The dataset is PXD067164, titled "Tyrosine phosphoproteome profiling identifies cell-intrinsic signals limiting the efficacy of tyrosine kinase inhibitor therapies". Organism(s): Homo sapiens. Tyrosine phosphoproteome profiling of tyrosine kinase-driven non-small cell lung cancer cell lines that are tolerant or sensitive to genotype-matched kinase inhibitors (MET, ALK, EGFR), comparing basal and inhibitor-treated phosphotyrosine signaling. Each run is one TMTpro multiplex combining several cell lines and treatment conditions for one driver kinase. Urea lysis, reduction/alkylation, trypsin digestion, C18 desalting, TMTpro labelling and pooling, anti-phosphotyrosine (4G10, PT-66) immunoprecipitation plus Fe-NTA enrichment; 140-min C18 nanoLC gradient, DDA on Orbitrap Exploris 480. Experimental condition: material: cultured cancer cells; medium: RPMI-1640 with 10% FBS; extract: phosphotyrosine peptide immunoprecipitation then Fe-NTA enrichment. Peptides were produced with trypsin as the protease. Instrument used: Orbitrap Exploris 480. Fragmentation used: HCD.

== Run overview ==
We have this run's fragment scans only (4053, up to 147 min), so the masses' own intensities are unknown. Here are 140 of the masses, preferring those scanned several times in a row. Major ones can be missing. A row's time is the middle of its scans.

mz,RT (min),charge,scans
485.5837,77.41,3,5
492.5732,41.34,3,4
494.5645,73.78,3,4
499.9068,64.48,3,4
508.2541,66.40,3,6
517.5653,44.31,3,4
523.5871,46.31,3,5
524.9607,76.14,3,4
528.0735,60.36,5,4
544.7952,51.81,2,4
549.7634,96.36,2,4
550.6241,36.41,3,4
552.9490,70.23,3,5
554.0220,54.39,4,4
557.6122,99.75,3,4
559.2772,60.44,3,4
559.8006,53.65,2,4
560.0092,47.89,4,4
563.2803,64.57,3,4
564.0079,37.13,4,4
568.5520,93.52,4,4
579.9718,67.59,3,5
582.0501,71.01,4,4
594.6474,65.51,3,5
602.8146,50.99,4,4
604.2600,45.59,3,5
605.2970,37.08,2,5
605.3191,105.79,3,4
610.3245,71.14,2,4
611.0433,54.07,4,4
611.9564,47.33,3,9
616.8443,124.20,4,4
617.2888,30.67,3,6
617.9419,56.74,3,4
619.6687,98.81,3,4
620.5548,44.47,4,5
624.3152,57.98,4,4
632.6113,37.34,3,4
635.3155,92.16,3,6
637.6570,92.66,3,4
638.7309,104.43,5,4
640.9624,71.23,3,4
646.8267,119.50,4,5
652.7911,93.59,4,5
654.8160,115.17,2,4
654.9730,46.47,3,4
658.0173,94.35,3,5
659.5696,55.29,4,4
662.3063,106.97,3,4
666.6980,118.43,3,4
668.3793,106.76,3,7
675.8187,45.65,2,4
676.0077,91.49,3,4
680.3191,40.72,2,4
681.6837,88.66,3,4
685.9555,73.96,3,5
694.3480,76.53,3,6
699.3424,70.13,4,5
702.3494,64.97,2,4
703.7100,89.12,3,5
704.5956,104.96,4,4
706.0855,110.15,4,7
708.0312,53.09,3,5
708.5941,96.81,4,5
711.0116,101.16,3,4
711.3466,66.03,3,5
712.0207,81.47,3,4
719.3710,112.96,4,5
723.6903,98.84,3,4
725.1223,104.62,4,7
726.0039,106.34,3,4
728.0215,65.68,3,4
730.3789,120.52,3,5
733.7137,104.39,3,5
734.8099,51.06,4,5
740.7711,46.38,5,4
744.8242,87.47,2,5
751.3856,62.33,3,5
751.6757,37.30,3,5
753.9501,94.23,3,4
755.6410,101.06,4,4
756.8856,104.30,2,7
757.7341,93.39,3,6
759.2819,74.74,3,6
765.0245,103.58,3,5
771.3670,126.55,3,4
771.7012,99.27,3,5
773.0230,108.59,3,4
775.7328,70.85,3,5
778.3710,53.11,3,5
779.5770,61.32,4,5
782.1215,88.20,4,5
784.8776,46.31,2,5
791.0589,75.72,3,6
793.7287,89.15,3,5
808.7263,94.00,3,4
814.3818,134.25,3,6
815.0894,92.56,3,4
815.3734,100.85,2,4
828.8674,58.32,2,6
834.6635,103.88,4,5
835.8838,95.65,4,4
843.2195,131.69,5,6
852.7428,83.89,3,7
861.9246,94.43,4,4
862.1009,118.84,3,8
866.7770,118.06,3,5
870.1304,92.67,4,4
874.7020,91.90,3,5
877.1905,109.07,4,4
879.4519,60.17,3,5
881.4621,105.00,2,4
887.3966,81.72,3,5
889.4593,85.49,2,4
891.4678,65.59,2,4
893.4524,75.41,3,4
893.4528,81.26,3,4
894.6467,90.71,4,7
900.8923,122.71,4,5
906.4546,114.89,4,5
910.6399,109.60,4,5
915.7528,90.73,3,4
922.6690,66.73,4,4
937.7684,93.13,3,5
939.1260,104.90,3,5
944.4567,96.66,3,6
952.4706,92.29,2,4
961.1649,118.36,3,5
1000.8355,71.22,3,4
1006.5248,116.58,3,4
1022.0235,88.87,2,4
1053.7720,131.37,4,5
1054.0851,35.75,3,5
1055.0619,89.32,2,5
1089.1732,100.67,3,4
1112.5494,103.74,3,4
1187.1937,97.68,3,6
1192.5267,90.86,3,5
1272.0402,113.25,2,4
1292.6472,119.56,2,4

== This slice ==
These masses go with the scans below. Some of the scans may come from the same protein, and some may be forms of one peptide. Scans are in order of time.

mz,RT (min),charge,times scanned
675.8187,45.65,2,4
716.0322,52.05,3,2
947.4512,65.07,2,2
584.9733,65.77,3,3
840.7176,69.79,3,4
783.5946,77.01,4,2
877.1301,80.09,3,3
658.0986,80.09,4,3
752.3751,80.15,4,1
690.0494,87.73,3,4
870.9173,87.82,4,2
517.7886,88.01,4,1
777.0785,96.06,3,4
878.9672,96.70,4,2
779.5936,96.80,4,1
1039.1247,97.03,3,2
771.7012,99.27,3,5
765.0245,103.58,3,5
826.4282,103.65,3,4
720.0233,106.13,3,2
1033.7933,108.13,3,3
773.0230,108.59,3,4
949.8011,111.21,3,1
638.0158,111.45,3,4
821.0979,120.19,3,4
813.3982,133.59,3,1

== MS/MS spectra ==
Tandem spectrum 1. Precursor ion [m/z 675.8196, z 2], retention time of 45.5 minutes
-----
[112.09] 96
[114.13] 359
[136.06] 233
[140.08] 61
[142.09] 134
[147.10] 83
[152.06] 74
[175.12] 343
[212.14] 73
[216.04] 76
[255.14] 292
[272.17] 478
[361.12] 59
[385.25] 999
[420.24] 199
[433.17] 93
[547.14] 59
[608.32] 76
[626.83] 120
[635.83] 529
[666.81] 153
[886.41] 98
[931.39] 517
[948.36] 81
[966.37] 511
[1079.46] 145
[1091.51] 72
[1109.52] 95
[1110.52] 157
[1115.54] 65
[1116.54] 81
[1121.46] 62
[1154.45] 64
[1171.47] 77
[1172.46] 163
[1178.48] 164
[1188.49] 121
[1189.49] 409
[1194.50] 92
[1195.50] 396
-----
Candidates:
1) [TMTpro]-DSTY[Phospho]DLPR	99%
Protein: GRB2-associated-binding protein 2 (GAB2, Q9UQC2)
Ions assigned:
175.12 y1 +R
272.17 y2 +P
385.25 y3 +L
931.39 y7
420.24 b1 +[TMTpro]-D
608.32 b3 +ST
966.37 b5 +Y[Phospho]D
1079.46 b6 +L
255.14 y2-NH3
948.36 b5-H2O
626.83 precursor-H3PO4 2+
666.81 precursor-H2O 2+
547.14 int. STY[Phospho]D
112.09 imm. R-NH3
216.04 imm. Y(ph)

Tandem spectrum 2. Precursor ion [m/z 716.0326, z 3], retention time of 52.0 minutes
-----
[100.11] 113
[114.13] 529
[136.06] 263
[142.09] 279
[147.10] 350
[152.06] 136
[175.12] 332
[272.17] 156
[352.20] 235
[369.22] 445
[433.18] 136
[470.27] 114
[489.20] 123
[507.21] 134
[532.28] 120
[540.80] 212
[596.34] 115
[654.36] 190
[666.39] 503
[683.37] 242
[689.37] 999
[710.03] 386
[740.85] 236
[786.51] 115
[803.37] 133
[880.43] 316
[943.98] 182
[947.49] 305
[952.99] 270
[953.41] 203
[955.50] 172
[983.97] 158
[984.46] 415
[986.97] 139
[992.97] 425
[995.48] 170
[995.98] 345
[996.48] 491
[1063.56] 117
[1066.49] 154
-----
Candidates:
1) [TMTpro]-YQY[Phospho]GGLNSGRPVTPPR	99%
Protein: Serine/threonine-protein phosphatase PP1-beta catalytic subunit (PPP1CB, P62140)
Ions assigned:
175.12 y1 +R
272.17 y2 +P
369.22 y3 +P
470.27 y4 +T
666.39 y6 +PV
540.80 y10 2+
654.36 y13 2+ +GGL
596.34 b2 +[TMTpro]-YQ
953.41 b5 +Y[Phospho]GG
1066.49 b6 +L
740.85 b10 2+
352.20 y3-NH3
1063.56 y10-NH3
532.28 y10-NH3 2+
880.43 b13-H2O 2+
683.37 precursor-H3PO4 3+
710.03 precursor-H2O 3+

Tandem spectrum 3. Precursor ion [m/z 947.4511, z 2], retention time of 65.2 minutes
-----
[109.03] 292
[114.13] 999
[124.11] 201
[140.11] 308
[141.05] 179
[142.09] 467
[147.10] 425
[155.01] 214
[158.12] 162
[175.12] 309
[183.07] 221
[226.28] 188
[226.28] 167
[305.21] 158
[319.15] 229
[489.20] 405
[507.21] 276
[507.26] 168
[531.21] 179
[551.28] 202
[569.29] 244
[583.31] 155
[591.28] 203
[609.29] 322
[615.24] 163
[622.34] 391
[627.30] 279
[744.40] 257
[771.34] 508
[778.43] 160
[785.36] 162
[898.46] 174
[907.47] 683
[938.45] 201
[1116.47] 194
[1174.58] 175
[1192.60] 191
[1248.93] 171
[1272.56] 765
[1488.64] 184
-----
Candidates:
1) [TMTpro]-TTDGVY[Phospho]EGVAIGGDR	90%
Protein: ATP-citrate synthase (ACLY, P53396)
Ions assigned:
175.12 y1 +R
744.40 y8
1116.47 y10 +Y[Phospho]E
1272.56 y12 +GV
1488.64 y14 +TD
622.34 b3 +[TMTpro]-TTD
778.43 b5 +GV
898.46 precursor-H3PO4 2+
938.45 precursor-H2O 2+
305.21 tag ion

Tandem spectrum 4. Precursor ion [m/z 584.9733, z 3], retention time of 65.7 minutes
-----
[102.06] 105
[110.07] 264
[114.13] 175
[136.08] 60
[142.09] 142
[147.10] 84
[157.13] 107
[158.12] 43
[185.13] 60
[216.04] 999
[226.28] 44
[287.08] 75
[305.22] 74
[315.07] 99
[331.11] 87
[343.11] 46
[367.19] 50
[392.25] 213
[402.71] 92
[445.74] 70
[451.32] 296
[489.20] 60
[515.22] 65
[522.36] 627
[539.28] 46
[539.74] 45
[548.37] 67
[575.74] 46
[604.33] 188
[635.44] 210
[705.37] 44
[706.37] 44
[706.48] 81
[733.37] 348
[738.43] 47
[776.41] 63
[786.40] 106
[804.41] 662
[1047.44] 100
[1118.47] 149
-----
Candidates:
1) [TMTpro]-SPDEAY[Phospho]AIAK[TMTpro]	99%
Protein: Succinate--CoA ligase [ADP-forming] subunit beta, mitochondrial (SUCLA2, Q9P2R7)
Ions assigned:
451.32 y1 +K[TMTpro]
522.36 y2 +A
635.44 y3 +I
706.48 y4 +A
392.25 b1 +[TMTpro]-S
604.33 b3 +PD
733.37 b4 +E
804.41 b5 +A
1047.44 b6 +Y[Phospho]
1118.47 b7 +A
786.40 b5-H2O
705.37 a4
776.41 a5
157.13 int. AI-CO
185.13 int. AI
287.08 int. AY[Phospho]-CO
315.07 int. AY[Phospho]
102.06 imm. E
136.08 imm. Y
216.04 imm. Y(ph)
305.22 tag ion

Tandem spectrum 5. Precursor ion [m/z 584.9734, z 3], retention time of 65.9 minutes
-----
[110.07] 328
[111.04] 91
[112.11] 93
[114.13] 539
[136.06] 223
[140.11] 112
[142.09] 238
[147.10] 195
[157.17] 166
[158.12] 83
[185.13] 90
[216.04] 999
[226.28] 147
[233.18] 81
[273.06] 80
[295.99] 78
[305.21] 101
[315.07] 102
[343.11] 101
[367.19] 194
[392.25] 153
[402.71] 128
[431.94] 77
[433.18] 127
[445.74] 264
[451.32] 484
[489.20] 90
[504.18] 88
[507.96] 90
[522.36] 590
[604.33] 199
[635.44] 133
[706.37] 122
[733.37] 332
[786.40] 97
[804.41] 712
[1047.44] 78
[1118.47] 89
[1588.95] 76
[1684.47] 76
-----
Same precursor as scan 4 and at about the same time. Recurring here: scan 4's b3, b4, b5, b6, b7, y1, y2 and y3.
Candidates:
1) [TMTpro]-SPDEAY[Phospho]AIAK[TMTpro]	99%
Protein: Succinate--CoA ligase [ADP-forming] subunit beta, mitochondrial (SUCLA2, Q9P2R7)
Ions assigned:
451.32 y1 +K[TMTpro]
522.36 y2 +A
635.44 y3 +I
392.25 b1 +[TMTpro]-S
604.33 b3 +PD
733.37 b4 +E
804.41 b5 +A
1047.44 b6 +Y[Phospho]
1118.47 b7 +A
786.40 b5-H2O
216.04 imm. Y(ph)
305.21 tag ion

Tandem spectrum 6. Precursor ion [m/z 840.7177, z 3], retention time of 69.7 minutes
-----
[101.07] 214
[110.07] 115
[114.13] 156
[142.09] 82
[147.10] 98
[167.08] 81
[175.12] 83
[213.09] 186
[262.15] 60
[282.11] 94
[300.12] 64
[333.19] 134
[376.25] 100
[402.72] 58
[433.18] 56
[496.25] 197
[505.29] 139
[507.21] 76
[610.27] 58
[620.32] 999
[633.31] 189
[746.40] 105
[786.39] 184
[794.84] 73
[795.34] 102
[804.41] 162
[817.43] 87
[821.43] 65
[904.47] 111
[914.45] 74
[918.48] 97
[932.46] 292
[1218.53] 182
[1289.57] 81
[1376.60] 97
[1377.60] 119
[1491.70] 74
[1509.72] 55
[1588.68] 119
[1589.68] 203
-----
Candidates:
1) [TMTpro]-AEDPSQPDSAGY[Phospho]TALHYASR	99%
Protein: Ankyrin repeat domain-containing protein 39 (ANKRD39, Q53RE8)
Ions assigned:
175.12 y1 +R
262.15 y2 +S
333.19 y3 +A
496.25 y4 +Y
633.31 y5 +H
746.40 y6 +L
817.43 y7 +A
918.48 y8 +T
1218.53 y10 +GY[Phospho]
1289.57 y11 +A
1376.60 y12 +S
1588.68 y14 +PD
794.84 y14 2+
376.25 b1 +[TMTpro]-A
505.29 b2 +E
620.32 b3 +D
804.41 b5 +PS
932.46 b6 +Q
786.39 b5-H2O
914.45 b6-H2O
904.47 a6
213.09 int. DP
282.11 int. DPS-H2O
300.12 int. DPS
101.07 imm. Q
110.07 imm. H
795.34 y14 2+ isotope
1377.60 y12 isotope
1589.68 y14 isotope

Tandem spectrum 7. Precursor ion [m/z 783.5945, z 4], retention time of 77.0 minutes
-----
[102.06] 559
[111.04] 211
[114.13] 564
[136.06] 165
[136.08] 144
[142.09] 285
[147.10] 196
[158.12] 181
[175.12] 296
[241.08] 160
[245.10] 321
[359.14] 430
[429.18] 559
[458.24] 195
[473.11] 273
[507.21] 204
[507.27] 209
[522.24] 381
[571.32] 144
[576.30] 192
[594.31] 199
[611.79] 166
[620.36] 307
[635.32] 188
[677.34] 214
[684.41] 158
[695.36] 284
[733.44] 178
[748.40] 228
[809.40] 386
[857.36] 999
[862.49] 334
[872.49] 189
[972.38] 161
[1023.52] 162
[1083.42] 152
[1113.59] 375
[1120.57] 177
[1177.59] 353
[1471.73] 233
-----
Candidates:
1) [TMTpro]-SDSTNSEDNY[Phospho]VPM[Oxidation]NPGSSTLLAM[Oxidation]ER	75%
2) [TMTpro]-SDSTNS[Phospho]EDNYVPM[Oxidation]NPGSSTLLAM[Oxidation]ER	15%
These differ only in where the modification sits.
Protein: GRB2-associated-binding protein 2 (GAB2, Q9UQC2)
Ions assigned (best match):
175.12 y1 +R
522.24 y4 +AM[Oxidation]E
635.32 y5 +L
748.40 y6 +L
1023.52 y9 +SST
1177.59 y11 +PG
507.27 b2 +[TMTpro]-SD
594.31 b3 +S
695.36 b4 +T
809.40 b5 +N
458.24 y4-CH4SO
571.32 y5-CH4SO
684.41 y6-CH4SO
872.49 y8-CH4SO
1113.59 y11-CH4SO
1471.73 y14-CH4SO
576.30 b3-H2O
677.34 b4-H2O
359.14 int. PM[Oxidation]N
473.11 int. DNY[Phospho]
102.06 imm. E
136.08 imm. Y

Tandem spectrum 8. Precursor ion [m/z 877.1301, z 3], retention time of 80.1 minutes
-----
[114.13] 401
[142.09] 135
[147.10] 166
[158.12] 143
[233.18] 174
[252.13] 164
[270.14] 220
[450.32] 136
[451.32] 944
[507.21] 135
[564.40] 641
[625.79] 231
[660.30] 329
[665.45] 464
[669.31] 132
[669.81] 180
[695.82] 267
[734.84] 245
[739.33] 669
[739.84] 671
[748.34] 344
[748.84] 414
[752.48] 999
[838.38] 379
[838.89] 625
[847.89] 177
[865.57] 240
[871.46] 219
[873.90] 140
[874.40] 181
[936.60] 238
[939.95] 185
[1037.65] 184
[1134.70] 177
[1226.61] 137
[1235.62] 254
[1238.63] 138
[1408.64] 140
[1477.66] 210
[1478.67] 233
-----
Candidates:
1) [TMTpro]-SGRDY[Phospho]STVSASPTALSTLK[TMTpro]	98%
Protein: Rho guanine nucleotide exchange factor 5 (ARHGEF5, Q12774)
Ions assigned:
451.32 y1 +K[TMTpro]
564.40 y2 +L
665.45 y3 +T
752.48 y4 +S
865.57 y5 +L
936.60 y6 +A
1037.65 y7 +T
1134.70 y8 +P
625.79 b8 2+
669.31 b9 2+ +S
1408.64 b10 +A
748.34 b11 2+ +S
660.30 b9-H2O 2+
695.82 b10-H2O 2+
1477.66 b11-H2O
739.33 b11-H2O 2+
838.38 b13-H2O 2+
873.90 b14-H2O 2+
871.46 precursor-NH3 3+
252.13 int. PTA-H2O
270.14 int. PTA
669.81 b9 2+ isotope
739.84 b11-H2O 2+ isotope
748.84 b11 2+ isotope
838.89 b13-H2O 2+ isotope
874.40 b14-H2O 2+ isotope
1478.67 b11-H2O isotope

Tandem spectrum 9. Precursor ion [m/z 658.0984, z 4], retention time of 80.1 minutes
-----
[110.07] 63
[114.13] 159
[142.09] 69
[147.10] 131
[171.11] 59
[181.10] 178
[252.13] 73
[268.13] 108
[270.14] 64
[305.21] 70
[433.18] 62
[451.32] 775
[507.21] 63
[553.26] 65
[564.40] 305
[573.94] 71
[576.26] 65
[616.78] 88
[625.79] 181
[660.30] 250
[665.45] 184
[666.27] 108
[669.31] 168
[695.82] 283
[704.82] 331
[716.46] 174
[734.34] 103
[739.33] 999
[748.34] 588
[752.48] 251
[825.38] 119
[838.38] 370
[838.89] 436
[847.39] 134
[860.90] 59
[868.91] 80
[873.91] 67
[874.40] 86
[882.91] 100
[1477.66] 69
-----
The same neutral mass as scan 8, in a different charge state and at about the same time. Recurring here: scan 8's b8 2+, b9 2+, b11 2+, y1, y2, y3 and y4.
Candidates:
1) [TMTpro]-SGRDY[Phospho]STVSASPTALSTLK[TMTpro]	99%
Protein: Rho guanine nucleotide exchange factor 5 (ARHGEF5, Q12774)
Ions assigned:
451.32 y1 +K[TMTpro]
564.40 y2 +L
665.45 y3 +T
752.48 y4 +S
576.26 b7 2+
625.79 b8 2+ +V
669.31 b9 2+ +S
704.82 b10 2+ +A
748.34 b11 2+ +S
847.39 b13 2+ +PT
882.91 b14 2+ +A
616.78 b8-H2O 2+
660.30 b9-H2O 2+
695.82 b10-H2O 2+
1477.66 b11-H2O
739.33 b11-H2O 2+
838.38 b13-H2O 2+
873.91 b14-H2O 2+
252.13 int. PTA-H2O
270.14 int. PTA
305.21 tag ion
838.89 b13-H2O 2+ isotope
874.40 b14-H2O 2+ isotope

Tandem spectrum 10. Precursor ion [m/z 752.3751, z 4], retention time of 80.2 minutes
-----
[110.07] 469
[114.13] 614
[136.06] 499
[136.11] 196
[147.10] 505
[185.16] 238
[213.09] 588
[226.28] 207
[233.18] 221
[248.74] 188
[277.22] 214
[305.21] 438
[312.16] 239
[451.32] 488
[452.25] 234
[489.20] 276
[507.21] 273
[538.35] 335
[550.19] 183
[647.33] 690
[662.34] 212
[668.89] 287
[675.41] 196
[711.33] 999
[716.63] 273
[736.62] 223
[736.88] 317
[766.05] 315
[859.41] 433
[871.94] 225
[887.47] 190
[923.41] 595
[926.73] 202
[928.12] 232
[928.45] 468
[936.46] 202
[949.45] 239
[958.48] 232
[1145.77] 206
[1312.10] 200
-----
Candidates:
1) [TMTpro]-M[Oxidation]SGDPDVLEYY[Phospho]K[TMTpro]NDHSK[TMTpro]	60%
2) [TMTpro]-M[Oxidation]SGDPDVLEY[Phospho]YK[TMTpro]NDHSK[TMTpro]	40%
These differ only in where the modification sits.
Protein: GRB2-associated-binding protein 2 (GAB2, Q9UQC2)
Ions assigned (best match):
451.32 y1 +K[TMTpro]
538.35 y2 +S
675.41 y3 +H
668.89 y6 2+ +K[TMTpro]ND
871.94 y8 2+ +YY[Phospho]
936.46 y9 2+ +E
662.34 y10 3+ +L
766.05 y13 3+ +PDV
452.25 b1 +[TMTpro]-M[Oxidation]
711.33 b4 +SGD
923.41 b6 +PD
647.33 b4-CH4SO
859.41 b6-CH4SO
958.48 b7-CH4SO
312.16 int. PDV
110.07 imm. H
305.21 tag ion

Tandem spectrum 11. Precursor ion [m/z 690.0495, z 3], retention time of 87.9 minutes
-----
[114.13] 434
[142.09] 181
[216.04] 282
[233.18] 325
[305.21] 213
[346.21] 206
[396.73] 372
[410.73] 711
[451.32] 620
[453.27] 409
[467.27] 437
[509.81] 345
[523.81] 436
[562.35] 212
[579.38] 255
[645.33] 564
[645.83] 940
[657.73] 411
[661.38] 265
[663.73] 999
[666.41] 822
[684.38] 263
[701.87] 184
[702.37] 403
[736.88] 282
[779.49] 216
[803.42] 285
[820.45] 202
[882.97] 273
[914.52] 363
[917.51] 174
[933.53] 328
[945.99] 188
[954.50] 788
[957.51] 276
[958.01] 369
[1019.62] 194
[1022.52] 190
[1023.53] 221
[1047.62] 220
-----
Candidates:
1) [TMTpro]-RTEELIY[Phospho]LSQK[TMTpro]	99%
Protein: Rho guanine nucleotide exchange factor 5 (ARHGEF5, Q12774)
Ions assigned:
451.32 y1 +K[TMTpro]
579.38 y2 +Q
666.41 y3 +S
779.49 y4 +L
1022.52 y5 +Y[Phospho]
346.21 b3 2+ +[TMTpro]-RTE
820.45 b4 +E
410.73 b4 2+
933.53 b5 +L
467.27 b5 2+
523.81 b6 2+ +I
645.33 b7 2+ +Y[Phospho]
701.87 b8 2+ +L
562.35 y2-NH3
803.42 b4-NH3
216.04 imm. Y(ph)
305.21 tag ion
1023.53 y5 isotope

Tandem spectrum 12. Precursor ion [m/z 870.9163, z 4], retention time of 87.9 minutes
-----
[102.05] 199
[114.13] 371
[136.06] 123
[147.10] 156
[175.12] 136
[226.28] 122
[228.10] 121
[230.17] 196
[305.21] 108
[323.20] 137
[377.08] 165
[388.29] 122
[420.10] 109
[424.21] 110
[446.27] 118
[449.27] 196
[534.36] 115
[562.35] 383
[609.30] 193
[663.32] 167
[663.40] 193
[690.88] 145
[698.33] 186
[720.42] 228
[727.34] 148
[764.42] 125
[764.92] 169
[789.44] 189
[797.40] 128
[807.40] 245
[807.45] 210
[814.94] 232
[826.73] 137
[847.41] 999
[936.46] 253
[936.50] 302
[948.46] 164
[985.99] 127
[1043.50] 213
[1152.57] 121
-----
Candidates:
1) [TMTpro]-GSLTGSETDNEDVY[Phospho]TFK[TMTpro]TPSNTLC[Carbamidomethyl]R	98%
Protein: GRB2-associated-binding protein 2 (GAB2, Q9UQC2)
Ions assigned:
175.12 y1 +R
663.32 y5
847.41 y7 +PS
424.21 y7 2+
948.46 y8 +T
690.88 y9 2+ +K[TMTpro]
764.42 y10 2+ +F
814.94 y11 2+ +T
936.46 y12 2+ +Y[Phospho]
985.99 y13 2+ +V
1043.50 y14 2+ +D
449.27 b2 +[TMTpro]-GS
562.35 b3 +L
663.40 b4 +T
720.42 b5 +G
807.45 b6 +S
936.50 b7 +E
1152.57 b9 +TD
789.44 b6-H2O
534.36 a3
102.05 imm. E
305.21 tag ion
764.92 y10 2+ isotope

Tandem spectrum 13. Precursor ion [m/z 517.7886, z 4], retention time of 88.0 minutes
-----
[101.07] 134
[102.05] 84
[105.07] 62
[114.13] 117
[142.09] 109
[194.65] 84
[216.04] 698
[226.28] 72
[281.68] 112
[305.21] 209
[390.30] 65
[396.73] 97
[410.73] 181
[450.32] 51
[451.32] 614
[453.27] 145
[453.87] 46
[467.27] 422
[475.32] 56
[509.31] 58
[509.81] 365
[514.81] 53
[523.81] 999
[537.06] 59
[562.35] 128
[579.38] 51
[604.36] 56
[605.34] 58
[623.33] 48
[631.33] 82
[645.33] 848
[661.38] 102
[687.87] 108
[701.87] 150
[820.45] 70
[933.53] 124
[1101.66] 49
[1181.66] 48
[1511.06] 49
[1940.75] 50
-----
Same neutral mass as scan 11, in a different charge state and at about the same time. Recurring here: that scan's b4 2+, b5, b5 2+, b6 2+, b7 2+, b8 2+, y1 and y2.
Candidates:
1) [TMTpro]-RTEELIY[Phospho]LSQK[TMTpro]	99%
Protein: Rho guanine nucleotide exchange factor 5 (ARHGEF5, Q12774)
Ions assigned:
451.32 y1 +K[TMTpro]
579.38 y2 +Q
820.45 b4
410.73 b4 2+
933.53 b5 +L
467.27 b5 2+
523.81 b6 2+ +I
645.33 b7 2+ +Y[Phospho]
701.87 b8 2+ +L
562.35 y2-NH3
281.68 y2-NH3 2+
514.81 b6-H2O 2+
101.07 imm. Q
102.05 imm. E
216.04 imm. Y(ph)
305.21 tag ion

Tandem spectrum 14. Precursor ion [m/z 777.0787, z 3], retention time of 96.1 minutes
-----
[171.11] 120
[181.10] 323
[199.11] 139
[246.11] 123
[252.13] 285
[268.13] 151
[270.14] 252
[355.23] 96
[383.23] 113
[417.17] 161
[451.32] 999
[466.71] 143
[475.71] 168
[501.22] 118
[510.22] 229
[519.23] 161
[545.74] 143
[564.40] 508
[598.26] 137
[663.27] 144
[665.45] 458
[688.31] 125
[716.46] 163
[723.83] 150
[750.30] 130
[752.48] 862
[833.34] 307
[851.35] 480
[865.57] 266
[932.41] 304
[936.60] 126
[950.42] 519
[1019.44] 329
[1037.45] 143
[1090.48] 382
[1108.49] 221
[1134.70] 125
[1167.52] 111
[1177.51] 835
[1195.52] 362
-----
Compared with scan 9, the neutral mass is about 300.15 Da lighter. Recurring here: scan 9's y1, y2, y3 and y4.
Candidates:
1) [TMTpro]-DY[Phospho]STVSASPTALSTLK[TMTpro]	99%
Protein: Rho guanine nucleotide exchange factor 5 (ARHGEF5, Q12774)
Ions assigned:
451.32 y1 +K[TMTpro]
564.40 y2 +L
665.45 y3 +T
752.48 y4 +S
865.57 y5 +L
936.60 y6 +A
1134.70 y8 +PT
663.27 b2 +[TMTpro]-DY[Phospho]
750.30 b3 +S
851.35 b4 +T
950.42 b5 +V
1037.45 b6 +S
1108.49 b7 +A
1195.52 b8 +S
833.34 b4-H2O
932.41 b5-H2O
1019.44 b6-H2O
1090.48 b7-H2O
1177.51 b8-H2O
1167.52 a8
171.11 int. PT-CO
181.10 int. PT-H2O
199.11 int. PT
246.11 int. SAS
252.13 int. PTA-H2O
270.14 int. PTA
383.23 int. PTAL

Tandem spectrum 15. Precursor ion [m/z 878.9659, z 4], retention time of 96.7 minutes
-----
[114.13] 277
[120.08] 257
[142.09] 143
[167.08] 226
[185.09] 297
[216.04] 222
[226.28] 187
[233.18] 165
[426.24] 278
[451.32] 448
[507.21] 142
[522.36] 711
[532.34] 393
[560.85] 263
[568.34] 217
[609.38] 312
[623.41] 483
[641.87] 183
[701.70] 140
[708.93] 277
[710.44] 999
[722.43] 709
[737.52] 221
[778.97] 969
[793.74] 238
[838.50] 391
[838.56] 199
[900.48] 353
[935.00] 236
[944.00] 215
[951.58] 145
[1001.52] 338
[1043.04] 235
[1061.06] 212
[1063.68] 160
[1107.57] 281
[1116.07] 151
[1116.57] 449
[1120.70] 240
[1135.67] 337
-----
Candidates:
1) [TMTpro]-K[TMTpro]TPQGPPEIY[Phospho]SDTQFPSLQSTAK[TMTpro]	99%
Protein: Protein CDV3 homolog (CDV3, Q9UKY7)
Ions assigned:
451.32 y1 +K[TMTpro]
522.36 y2 +A
623.41 y3 +T
710.44 y4 +S
838.50 y5 +Q
951.58 y6 +L
1135.67 y8 +PS
568.34 y8 2+
641.87 y9 2+ +F
737.52 b1 +[TMTpro]-K[TMTpro]
838.56 b2 +T
1063.68 b4 +PQ
532.34 b4 2+
1120.70 b5 +G
560.85 b5 2+
609.38 b6 2+ +P
722.43 b8 2+ +PE
778.97 b9 2+ +I
900.48 b10 2+ +Y[Phospho]
944.00 b11 2+ +S
1001.52 b12 2+ +D
1116.07 b14 2+ +TQ
935.00 b11-H2O 2+
1043.04 b13-H2O 2+
167.08 int. PS-H2O
185.09 int. PS
426.24 int. PSLQ
120.08 imm. F
216.04 imm. Y(ph)

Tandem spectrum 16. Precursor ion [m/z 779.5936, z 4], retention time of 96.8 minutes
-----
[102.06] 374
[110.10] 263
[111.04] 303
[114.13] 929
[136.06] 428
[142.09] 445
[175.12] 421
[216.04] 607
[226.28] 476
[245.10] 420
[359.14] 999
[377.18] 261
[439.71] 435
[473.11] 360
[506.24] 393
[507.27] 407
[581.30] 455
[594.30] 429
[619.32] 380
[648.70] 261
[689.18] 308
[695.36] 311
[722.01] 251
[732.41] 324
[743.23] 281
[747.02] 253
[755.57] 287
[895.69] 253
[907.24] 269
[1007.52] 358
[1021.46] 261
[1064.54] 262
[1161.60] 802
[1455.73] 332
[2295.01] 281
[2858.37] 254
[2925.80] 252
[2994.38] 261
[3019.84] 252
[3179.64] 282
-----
Candidates:
1) [TMTpro]-SDSTNSEDNY[Phospho]VPM[Oxidation]NPGSSTLLAMER	70%
2) [TMTpro]-SDSTNS[Phospho]EDNYVPM[Oxidation]NPGSSTLLAMER	15%
3) something else	15%
These differ only in where the modification sits.
Protein: GRB2-associated-binding protein 2 (GAB2, Q9UQC2)
Ions assigned (best match):
175.12 y1 +R
506.24 y4 +AME
619.32 y5 +L
732.41 y6 +L
1007.52 y9 +SST
1064.54 y10 +G
1161.60 y11 +P
581.30 y11 2+
507.27 b2 +[TMTpro]-SD
594.30 b3 +S
695.36 b4 +T
1455.73 y14-CH4SO
359.14 int. PM[Oxidation]N
473.11 int. DNY[Phospho]
102.06 imm. E
216.04 imm. Y(ph)

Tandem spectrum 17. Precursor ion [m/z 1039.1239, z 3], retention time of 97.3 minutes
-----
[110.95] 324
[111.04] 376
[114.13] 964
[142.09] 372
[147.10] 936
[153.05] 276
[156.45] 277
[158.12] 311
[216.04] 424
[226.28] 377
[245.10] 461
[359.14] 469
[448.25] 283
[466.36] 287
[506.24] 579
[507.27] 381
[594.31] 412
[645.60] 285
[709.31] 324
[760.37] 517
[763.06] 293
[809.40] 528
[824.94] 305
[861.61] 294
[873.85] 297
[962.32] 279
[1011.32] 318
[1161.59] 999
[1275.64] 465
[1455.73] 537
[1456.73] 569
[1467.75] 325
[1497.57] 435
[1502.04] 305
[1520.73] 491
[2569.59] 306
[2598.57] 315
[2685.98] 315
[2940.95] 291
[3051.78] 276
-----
Candidates:
1) [TMTpro]-SDSTNSEDNY[Phospho]VPM[Oxidation]NPGSSTLLAMER	80%
2) [TMTpro]-SDSTNS[Phospho]EDNYVPM[Oxidation]NPGSSTLLAMER	10%
These differ only in where the modification sits.
Protein: GRB2-associated-binding protein 2 (GAB2, Q9UQC2)
Ions assigned (best match):
506.24 y4
1161.59 y11
1275.64 y12 +N
760.37 y14 2+ +PM[Oxidation]
507.27 b2 +[TMTpro]-SD
594.31 b3 +S
809.40 b5 +TN
1497.57 b10
1455.73 y14-CH4SO
359.14 int. PM[Oxidation]N
216.04 imm. Y(ph)
1456.73 y14-CH4SO isotope

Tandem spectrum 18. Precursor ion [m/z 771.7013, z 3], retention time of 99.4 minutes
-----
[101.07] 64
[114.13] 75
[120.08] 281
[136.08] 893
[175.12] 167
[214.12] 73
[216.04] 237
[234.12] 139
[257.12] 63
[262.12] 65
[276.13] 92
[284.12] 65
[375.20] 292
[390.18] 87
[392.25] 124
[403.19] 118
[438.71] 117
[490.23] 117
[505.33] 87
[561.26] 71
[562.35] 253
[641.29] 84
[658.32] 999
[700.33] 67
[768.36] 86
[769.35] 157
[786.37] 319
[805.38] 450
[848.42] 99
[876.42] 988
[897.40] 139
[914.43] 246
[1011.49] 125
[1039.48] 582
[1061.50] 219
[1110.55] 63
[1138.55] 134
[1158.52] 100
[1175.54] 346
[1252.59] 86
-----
Candidates:
1) [TMTpro]-SLGY[Phospho]AYVNFQQPADAER	99%
Protein: Polyadenylate-binding protein 1 (PABPC1, P11940) (or a close relative)
Ions assigned:
175.12 y1 +R
375.20 y3 +AE
490.23 y4 +D
561.26 y5 +A
658.32 y6 +P
786.37 y7 +Q
914.43 y8 +Q
1061.50 y9 +F
1175.54 y10 +N
392.25 b1 +[TMTpro]-S
505.33 b2 +L
562.35 b3 +G
805.38 b4 +Y[Phospho]
876.42 b5 +A
1039.48 b6 +Y
1138.55 b7 +V
1252.59 b8 +N
641.29 y6-NH3
768.36 y7-H2O
769.35 y7-NH3
897.40 y8-NH3
1158.52 y10-NH3
848.42 a5
1011.49 a6
1110.55 a7
214.12 int. VN
234.12 int. NF-CO
257.12 int. QQ
262.12 int. NF
276.13 int. FQ
284.12 int. PAD
390.18 int. NFQ
101.07 imm. Q
120.08 imm. F
136.08 imm. Y
216.04 imm. Y(ph)

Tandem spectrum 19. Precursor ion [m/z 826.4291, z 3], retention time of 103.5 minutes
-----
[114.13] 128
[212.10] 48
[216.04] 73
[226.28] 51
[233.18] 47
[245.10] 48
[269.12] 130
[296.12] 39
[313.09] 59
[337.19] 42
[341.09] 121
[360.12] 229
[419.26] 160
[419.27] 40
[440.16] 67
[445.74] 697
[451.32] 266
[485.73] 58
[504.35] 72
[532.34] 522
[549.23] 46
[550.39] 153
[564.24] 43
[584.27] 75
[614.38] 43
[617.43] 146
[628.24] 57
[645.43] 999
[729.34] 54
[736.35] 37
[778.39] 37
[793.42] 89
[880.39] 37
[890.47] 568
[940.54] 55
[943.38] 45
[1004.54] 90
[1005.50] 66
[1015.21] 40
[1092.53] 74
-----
Candidates:
1) [TMTpro]-NLIPM[Oxidation]DPNGLSDPY[Phospho]VK[TMTpro]	99%
Protein: Protein kinase C alpha type (PRKCA, P17252) (or a close relative)
Ions assigned:
451.32 y1 +K[TMTpro]
550.39 y2 +V
793.42 y3 +Y[Phospho]
890.47 y4 +P
445.74 y4 2+
1005.50 y5 +D
1092.53 y6 +S
419.26 b1 +[TMTpro]-N
532.34 b2 +L
645.43 b3 +I
1004.54 b6 +PM[Oxidation]D
940.54 b6-CH4SO
504.35 a2
617.43 a3
212.10 int. PN
245.10 int. PM[Oxidation]
269.12 int. PNG
313.09 int. PY[Phospho]-CO
341.09 int. PY[Phospho]
360.12 int. PM[Oxidation]D
440.16 int. PY[Phospho]V
584.27 int. PNGLSD
628.24 int. PM[Oxidation]DPNG
216.04 imm. Y(ph)

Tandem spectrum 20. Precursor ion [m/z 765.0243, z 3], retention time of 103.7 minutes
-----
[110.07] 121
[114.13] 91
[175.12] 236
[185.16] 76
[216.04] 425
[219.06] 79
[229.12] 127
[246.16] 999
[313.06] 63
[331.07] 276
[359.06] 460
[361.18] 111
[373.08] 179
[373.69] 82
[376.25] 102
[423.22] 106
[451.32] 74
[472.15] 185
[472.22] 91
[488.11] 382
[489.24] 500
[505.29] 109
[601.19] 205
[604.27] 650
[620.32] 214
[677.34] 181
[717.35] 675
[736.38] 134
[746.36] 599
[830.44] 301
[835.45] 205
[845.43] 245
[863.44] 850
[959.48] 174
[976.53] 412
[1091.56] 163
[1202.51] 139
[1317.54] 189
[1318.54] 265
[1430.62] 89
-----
Candidates:
1) [TMTpro]-AEDGSVIDY[Phospho]ELIDQDAR	99%
Protein: Annexin A2 (ANXA2, P07355)
Ions assigned:
175.12 y1 +R
246.16 y2 +A
361.18 y3 +D
489.24 y4 +Q
604.27 y5 +D
717.35 y6 +I
830.44 y7 +L
959.48 y8 +E
1202.51 y9 +Y[Phospho]
1317.54 y10 +D
1430.62 y11 +I
376.25 b1 +[TMTpro]-A
505.29 b2 +E
620.32 b3 +D
677.34 b4 +G
863.44 b6 +SV
976.53 b7 +I
1091.56 b8 +D
472.22 y4-NH3
746.36 b5-H2O
845.43 b6-H2O
835.45 a6
229.12 int. ID
331.07 int. DY[Phospho]-CO
359.06 int. DY[Phospho]
373.08 int. Y[Phospho]E
472.15 int. IDY[Phospho]
488.11 int. DY[Phospho]E
601.19 int. IDY[Phospho]E
216.04 imm. Y(ph)
1318.54 y10 isotope

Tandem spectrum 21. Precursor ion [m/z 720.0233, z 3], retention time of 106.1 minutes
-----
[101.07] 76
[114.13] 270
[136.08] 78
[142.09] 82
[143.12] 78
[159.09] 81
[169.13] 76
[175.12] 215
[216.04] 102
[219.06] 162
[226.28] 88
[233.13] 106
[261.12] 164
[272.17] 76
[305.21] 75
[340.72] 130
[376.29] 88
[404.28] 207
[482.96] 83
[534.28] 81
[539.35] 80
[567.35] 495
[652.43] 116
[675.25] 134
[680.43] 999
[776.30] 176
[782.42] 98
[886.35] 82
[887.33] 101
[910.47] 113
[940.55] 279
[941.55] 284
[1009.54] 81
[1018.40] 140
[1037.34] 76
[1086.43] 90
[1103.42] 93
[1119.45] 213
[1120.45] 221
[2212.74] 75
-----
Candidates:
1) [TMTpro]-VYLPYVTNQTY[Phospho]QER	99%
Protein: Rho guanine nucleotide exchange factor 5 (ARHGEF5, Q12774)
Ions assigned:
175.12 y1 +R
675.25 y4 +Y[Phospho]QE
776.30 y5 +T
1018.40 y7 +NQ
1119.45 y8 +T
404.28 b1 +[TMTpro]-V
567.35 b2 +Y
680.43 b3 +L
940.55 b5 +PY
886.35 y6-H2O
887.33 y6-NH3
376.29 a1
539.35 a2
652.43 a3
233.13 int. PY-CO
261.12 int. PY
101.07 imm. Q
136.08 imm. Y
216.04 imm. Y(ph)
305.21 tag ion
941.55 b5 isotope
1120.45 y8 isotope

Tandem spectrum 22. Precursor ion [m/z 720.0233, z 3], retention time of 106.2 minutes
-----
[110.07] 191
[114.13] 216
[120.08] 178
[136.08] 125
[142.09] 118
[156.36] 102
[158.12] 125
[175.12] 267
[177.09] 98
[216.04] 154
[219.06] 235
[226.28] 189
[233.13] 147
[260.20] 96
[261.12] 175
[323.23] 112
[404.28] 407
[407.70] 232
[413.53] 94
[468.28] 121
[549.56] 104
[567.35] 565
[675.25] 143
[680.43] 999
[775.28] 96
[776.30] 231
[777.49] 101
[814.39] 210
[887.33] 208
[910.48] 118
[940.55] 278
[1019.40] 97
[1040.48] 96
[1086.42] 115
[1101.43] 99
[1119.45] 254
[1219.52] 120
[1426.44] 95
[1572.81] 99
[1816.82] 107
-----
The same precursor as scan 21 and at about the same time. The peaks in common include that scan's b1, b2, b3, b5, y1, y4, y5 and y8.
Candidates:
1) [TMTpro]-VYLPYVTNQTY[Phospho]QER	99%
Protein: Rho guanine nucleotide exchange factor 5 (ARHGEF5, Q12774)
Ions assigned:
175.12 y1 +R
675.25 y4 +Y[Phospho]QE
776.30 y5 +T
1119.45 y8 +TNQ
404.28 b1 +[TMTpro]-V
567.35 b2 +Y
680.43 b3 +L
777.49 b4 +P
940.55 b5 +Y
887.33 y6-NH3
1101.43 y8-H2O
233.13 int. PY-CO
261.12 int. PY
136.08 imm. Y
216.04 imm. Y(ph)

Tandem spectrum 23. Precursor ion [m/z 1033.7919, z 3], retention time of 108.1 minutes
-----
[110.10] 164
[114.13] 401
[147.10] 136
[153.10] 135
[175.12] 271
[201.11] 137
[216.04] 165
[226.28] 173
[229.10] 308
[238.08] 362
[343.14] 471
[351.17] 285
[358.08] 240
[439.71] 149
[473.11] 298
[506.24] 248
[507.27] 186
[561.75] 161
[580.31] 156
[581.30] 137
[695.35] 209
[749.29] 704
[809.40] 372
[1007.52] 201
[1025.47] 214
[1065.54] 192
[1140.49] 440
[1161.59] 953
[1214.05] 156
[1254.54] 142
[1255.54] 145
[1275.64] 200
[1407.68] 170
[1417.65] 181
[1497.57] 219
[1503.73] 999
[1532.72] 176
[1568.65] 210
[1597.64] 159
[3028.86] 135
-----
Candidates:
1) [TMTpro]-SDSTNSEDNY[Phospho]VPMNPGSSTLLAMER	99%
Protein: GRB2-associated-binding protein 2 (GAB2, Q9UQC2)
Ions assigned:
175.12 y1 +R
506.24 y4 +AME
1007.52 y9
1161.59 y11 +PG
581.30 y11 2+
1275.64 y12 +N
1503.73 y14 +PM
507.27 b2 +[TMTpro]-SD
695.35 b4 +ST
809.40 b5 +N
1025.47 b7 +SE
1140.49 b8 +D
1254.54 b9 +N
1497.57 b10 +Y[Phospho]
201.11 int. PM-CO
229.10 int. PM
343.14 int. PMN
358.08 int. NY[Phospho]
473.11 int. DNY[Phospho]
216.04 imm. Y(ph)
1255.54 b9 isotope

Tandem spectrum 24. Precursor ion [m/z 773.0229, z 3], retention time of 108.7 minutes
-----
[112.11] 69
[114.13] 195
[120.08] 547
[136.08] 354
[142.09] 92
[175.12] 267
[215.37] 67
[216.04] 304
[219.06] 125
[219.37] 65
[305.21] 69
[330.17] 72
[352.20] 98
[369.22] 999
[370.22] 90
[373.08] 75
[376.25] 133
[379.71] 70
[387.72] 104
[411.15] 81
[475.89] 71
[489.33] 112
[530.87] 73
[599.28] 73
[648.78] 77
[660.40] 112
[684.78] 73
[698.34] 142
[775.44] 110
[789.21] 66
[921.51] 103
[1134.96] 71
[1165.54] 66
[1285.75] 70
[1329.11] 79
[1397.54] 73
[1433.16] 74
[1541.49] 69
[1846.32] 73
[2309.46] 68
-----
Candidates:
1) [TMTpro]-ALGNNFYEY[Phospho]YVDDPPR	40%
2) [TMTpro]-ALGNNFYEYY[Phospho]VDDPPR	30%
3) [TMTpro]-ALGNNFY[Phospho]EYYVDDPPR	25%
These differ only in where the modification sits.
Protein: GTP cyclohydrolase 1 feedback regulatory protein (GCHFR, P30047)
Ions assigned (best match):
175.12 y1 +R
369.22 y3 +PP
599.28 y5 +DD
698.34 y6 +V
376.25 b1 +[TMTpro]-A
489.33 b2 +L
660.40 b4 +GN
921.51 b6 +NF
352.20 y3-NH3
373.08 int. EY[Phospho]
120.08 imm. F
136.08 imm. Y
216.04 imm. Y(ph)
305.21 tag ion

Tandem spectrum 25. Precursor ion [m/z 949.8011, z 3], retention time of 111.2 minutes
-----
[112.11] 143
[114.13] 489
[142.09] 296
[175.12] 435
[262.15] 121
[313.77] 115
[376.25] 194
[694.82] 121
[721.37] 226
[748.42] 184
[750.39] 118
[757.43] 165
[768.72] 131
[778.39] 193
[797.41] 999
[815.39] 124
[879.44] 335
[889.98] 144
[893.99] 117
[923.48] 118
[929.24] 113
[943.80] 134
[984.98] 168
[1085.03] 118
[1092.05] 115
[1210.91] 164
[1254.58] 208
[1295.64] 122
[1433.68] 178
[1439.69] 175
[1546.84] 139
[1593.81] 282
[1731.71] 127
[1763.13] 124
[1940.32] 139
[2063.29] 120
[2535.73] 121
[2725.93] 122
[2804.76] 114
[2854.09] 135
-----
Candidates:
1) [TMTpro]-ATEDGTPYDPY[Phospho]K[TMTpro]ALWFER	90%
Protein: Oxysterol-binding protein 1 (OSBP, P22059)
Ions assigned:
175.12 y1 +R
750.39 y5
1593.81 y9
797.41 y9 2+
984.98 y12 2+ +PYD
376.25 b1 +[TMTpro]-A
721.37 b4 +TED
778.39 b5 +G
879.44 b6 +T
1254.58 b9 +PYD
943.80 precursor-H2O 3+

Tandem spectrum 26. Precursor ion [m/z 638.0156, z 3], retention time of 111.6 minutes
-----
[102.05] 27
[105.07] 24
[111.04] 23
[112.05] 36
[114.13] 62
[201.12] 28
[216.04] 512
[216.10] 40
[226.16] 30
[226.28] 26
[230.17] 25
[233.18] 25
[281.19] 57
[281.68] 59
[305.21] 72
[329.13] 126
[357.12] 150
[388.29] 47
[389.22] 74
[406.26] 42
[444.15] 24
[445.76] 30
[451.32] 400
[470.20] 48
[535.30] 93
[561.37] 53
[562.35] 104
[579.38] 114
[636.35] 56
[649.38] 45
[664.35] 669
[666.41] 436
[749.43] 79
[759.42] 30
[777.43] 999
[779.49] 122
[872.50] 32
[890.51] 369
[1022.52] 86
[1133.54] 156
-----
Relative to scan 13, this peptide measures about 156.10 Da lighter. Shared peaks include that scan's y1 and y2. Moved by the same mass: that scan's b4 to 664.35 (b3 here), b5 to 777.43 (b4 here).
Candidates:
1) [TMTpro]-TEELIY[Phospho]LSQK[TMTpro]	99%
Protein: Rho guanine nucleotide exchange factor 5 (ARHGEF5, Q12774)
Ions assigned:
451.32 y1 +K[TMTpro]
226.16 y1 2+
579.38 y2 +Q
666.41 y3 +S
779.49 y4 +L
1022.52 y5 +Y[Phospho]
406.26 b1 +[TMTpro]-T
535.30 b2 +E
664.35 b3 +E
777.43 b4 +L
890.51 b5 +I
1133.54 b6 +Y[Phospho]
561.37 y2-H2O
562.35 y2-NH3
281.68 y2-NH3 2+
649.38 y3-NH3
759.42 b4-H2O
872.50 b5-H2O
636.35 a3
749.43 a4
201.12 int. LS
216.10 int. SQ
329.13 int. IY[Phospho]-CO
357.12 int. IY[Phospho]
444.15 int. Y[Phospho]LS
470.20 int. LIY[Phospho]
102.05 imm. E
216.04 imm. Y(ph)
305.21 tag ion

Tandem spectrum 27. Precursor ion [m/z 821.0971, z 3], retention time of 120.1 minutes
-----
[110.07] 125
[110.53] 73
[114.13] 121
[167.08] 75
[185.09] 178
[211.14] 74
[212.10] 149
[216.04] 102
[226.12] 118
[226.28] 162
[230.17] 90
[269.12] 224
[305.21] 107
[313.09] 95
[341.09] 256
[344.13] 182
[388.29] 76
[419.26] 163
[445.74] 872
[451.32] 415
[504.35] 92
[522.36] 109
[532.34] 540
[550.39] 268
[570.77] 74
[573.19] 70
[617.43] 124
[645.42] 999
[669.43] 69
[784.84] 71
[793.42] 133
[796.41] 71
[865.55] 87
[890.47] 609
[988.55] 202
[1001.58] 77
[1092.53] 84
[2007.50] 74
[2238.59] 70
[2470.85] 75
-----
Compared with scan 19, the neutral mass is about 16.00 Da lighter. Shared peaks include scan 19's b2, b3, y1, y2, y3, y4, y4 2+ and y6. Moved by the same mass: that scan's b6 to 988.55.
Candidates:
1) [TMTpro]-NLIPMDPNGLSDPY[Phospho]VK[TMTpro]	99%
Protein: Protein kinase C alpha type (PRKCA, P17252) (or a close relative)
Ions assigned:
451.32 y1 +K[TMTpro]
550.39 y2 +V
793.42 y3 +Y[Phospho]
890.47 y4 +P
445.74 y4 2+
1092.53 y6 +SD
419.26 b1 +[TMTpro]-N
532.34 b2 +L
645.42 b3 +I
988.55 b6 +PMD
504.35 a2
617.43 a3
211.14 int. IP
212.10 int. PN
269.12 int. PNG
313.09 int. PY[Phospho]-CO
341.09 int. PY[Phospho]
344.13 int. PMD
216.04 imm. Y(ph)
305.21 tag ion

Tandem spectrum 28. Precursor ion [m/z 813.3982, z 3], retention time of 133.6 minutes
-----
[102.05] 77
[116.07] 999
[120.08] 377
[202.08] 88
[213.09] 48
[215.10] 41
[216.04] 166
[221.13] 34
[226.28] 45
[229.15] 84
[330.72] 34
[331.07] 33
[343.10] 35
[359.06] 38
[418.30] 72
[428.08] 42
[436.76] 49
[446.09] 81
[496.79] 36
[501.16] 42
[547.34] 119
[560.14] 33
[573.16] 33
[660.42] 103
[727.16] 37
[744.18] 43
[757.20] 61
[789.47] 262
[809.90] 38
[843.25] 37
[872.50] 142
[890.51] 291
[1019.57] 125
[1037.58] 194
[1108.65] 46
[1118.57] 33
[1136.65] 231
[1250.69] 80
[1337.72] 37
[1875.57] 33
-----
Candidates:
1) [TMTpro]-LELETFVNSNSDY[Phospho]VDVLP	80%
2) [TMTpro]-LELETFVNSNS[Phospho]DYVDVLP	15%
These differ only in where the modification sits.
Protein: SH2 domain-containing protein 1B (SH2D1B, O14796)
Ions assigned (best match):
116.07 y1 +P
229.15 y2 +L
418.30 b1 +[TMTpro]-L
547.34 b2 +E
660.42 b3 +L
789.47 b4 +E
890.51 b5 +T
1037.58 b6 +F
1136.65 b7 +V
1250.69 b8 +N
1337.72 b9 +S
872.50 b5-H2O
1019.57 b6-H2O
1108.65 a7
202.08 int. NS
215.10 int. VD
331.07 int. DY[Phospho]-CO
343.10 int. Y[Phospho]V
359.06 int. DY[Phospho]
428.08 int. SDY[Phospho]-H2O
446.09 int. SDY[Phospho]
560.14 int. NSDY[Phospho]
573.16 int. DY[Phospho]VD
102.05 imm. E
120.08 imm. F
216.04 imm. Y(ph)

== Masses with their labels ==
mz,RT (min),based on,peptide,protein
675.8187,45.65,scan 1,[TMTpro]-DSTY[Phospho]DLPR,GAB2
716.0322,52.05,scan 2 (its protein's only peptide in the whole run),[TMTpro]-YQY[Phospho]GGLNSGRPVTPPR,PPP1CB (rests on one peptide)
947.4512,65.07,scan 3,[TMTpro]-TTDGVY[Phospho]EGVAIGGDR,ACLY
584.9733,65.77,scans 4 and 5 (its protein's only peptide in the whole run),[TMTpro]-SPDEAY[Phospho]AIAK[TMTpro],SUCLA2 (rests on one peptide)
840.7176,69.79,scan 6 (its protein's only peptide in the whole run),[TMTpro]-AEDPSQPDSAGY[Phospho]TALHYASR,ANKRD39 (rests on one peptide)
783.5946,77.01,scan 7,[TMTpro]-SDSTNSEDNY[Phospho]VPM[Oxidation]NPGSSTLLAM[Oxidation]ER (site uncertain),GAB2
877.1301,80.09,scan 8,[TMTpro]-SGRDY[Phospho]STVSASPTALSTLK[TMTpro],ARHGEF5
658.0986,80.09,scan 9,[TMTpro]-SGRDY[Phospho]STVSASPTALSTLK[TMTpro],ARHGEF5
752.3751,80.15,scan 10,[TMTpro]-M[Oxidation]SGDPDVLEYY[Phospho]K[TMTpro]NDHSK[TMTpro] (site uncertain),GAB2
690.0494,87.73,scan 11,[TMTpro]-RTEELIY[Phospho]LSQK[TMTpro],ARHGEF5
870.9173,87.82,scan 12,[TMTpro]-GSLTGSETDNEDVY[Phospho]TFK[TMTpro]TPSNTLC[Carbamidomethyl]R,GAB2
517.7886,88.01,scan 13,[TMTpro]-RTEELIY[Phospho]LSQK[TMTpro],ARHGEF5
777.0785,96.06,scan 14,[TMTpro]-DY[Phospho]STVSASPTALSTLK[TMTpro],ARHGEF5
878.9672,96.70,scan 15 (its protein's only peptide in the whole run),[TMTpro]-K[TMTpro]TPQGPPEIY[Phospho]SDTQFPSLQSTAK[TMTpro],CDV3 (rests on one peptide)
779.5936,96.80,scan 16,[TMTpro]-SDSTNSEDNY[Phospho]VPM[Oxidation]NPGSSTLLAMER (site uncertain),GAB2
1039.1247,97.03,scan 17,[TMTpro]-SDSTNSEDNY[Phospho]VPM[Oxidation]NPGSSTLLAMER (site uncertain),GAB2
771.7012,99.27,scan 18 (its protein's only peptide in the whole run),[TMTpro]-SLGY[Phospho]AYVNFQQPADAER,PABPC1 (or a close relative) (rests on one peptide)
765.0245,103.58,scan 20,[TMTpro]-AEDGSVIDY[Phospho]ELIDQDAR,ANXA2
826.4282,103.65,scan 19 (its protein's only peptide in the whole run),[TMTpro]-NLIPM[Oxidation]DPNGLSDPY[Phospho]VK[TMTpro],PRKCA (or a close relative) (rests on one peptide)
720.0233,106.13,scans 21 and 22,[TMTpro]-VYLPYVTNQTY[Phospho]QER,ARHGEF5
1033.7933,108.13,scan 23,[TMTpro]-SDSTNSEDNY[Phospho]VPMNPGSSTLLAMER,GAB2
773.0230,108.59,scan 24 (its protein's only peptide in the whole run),[TMTpro]-ALGNNFYEY[Phospho]YVDDPPR (site uncertain),GCHFR (rests on one peptide)
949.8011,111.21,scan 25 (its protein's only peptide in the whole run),[TMTpro]-ATEDGTPYDPY[Phospho]K[TMTpro]ALWFER,OSBP (rests on one peptide)
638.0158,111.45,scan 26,[TMTpro]-TEELIY[Phospho]LSQK[TMTpro],ARHGEF5
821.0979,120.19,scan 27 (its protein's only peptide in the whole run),[TMTpro]-NLIPMDPNGLSDPY[Phospho]VK[TMTpro],PRKCA (or a close relative) (rests on one peptide)
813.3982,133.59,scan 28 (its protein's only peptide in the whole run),[TMTpro]-LELETFVNSNSDY[Phospho]VDVLP (site uncertain),SH2D1B (rests on one peptide)

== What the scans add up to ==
- Scans 1, 7, 10, 12, 16, 17 and 23: 4 peptides of GRB2-associated-binding protein 2 (GAB2, Q9UQC2). These scans cover residues 39-55, 263-270, 280-304 and 443-467 of its 676 residues.
- Scans 8, 9, 11, 13, 14, 21, 22 and 26: 5 peptides of Rho guanine nucleotide exchange factor 5 (ARHGEF5, Q12774). These scans cover residues 652-670, 1263-1276 and 1364-1374 of its 1597 residues.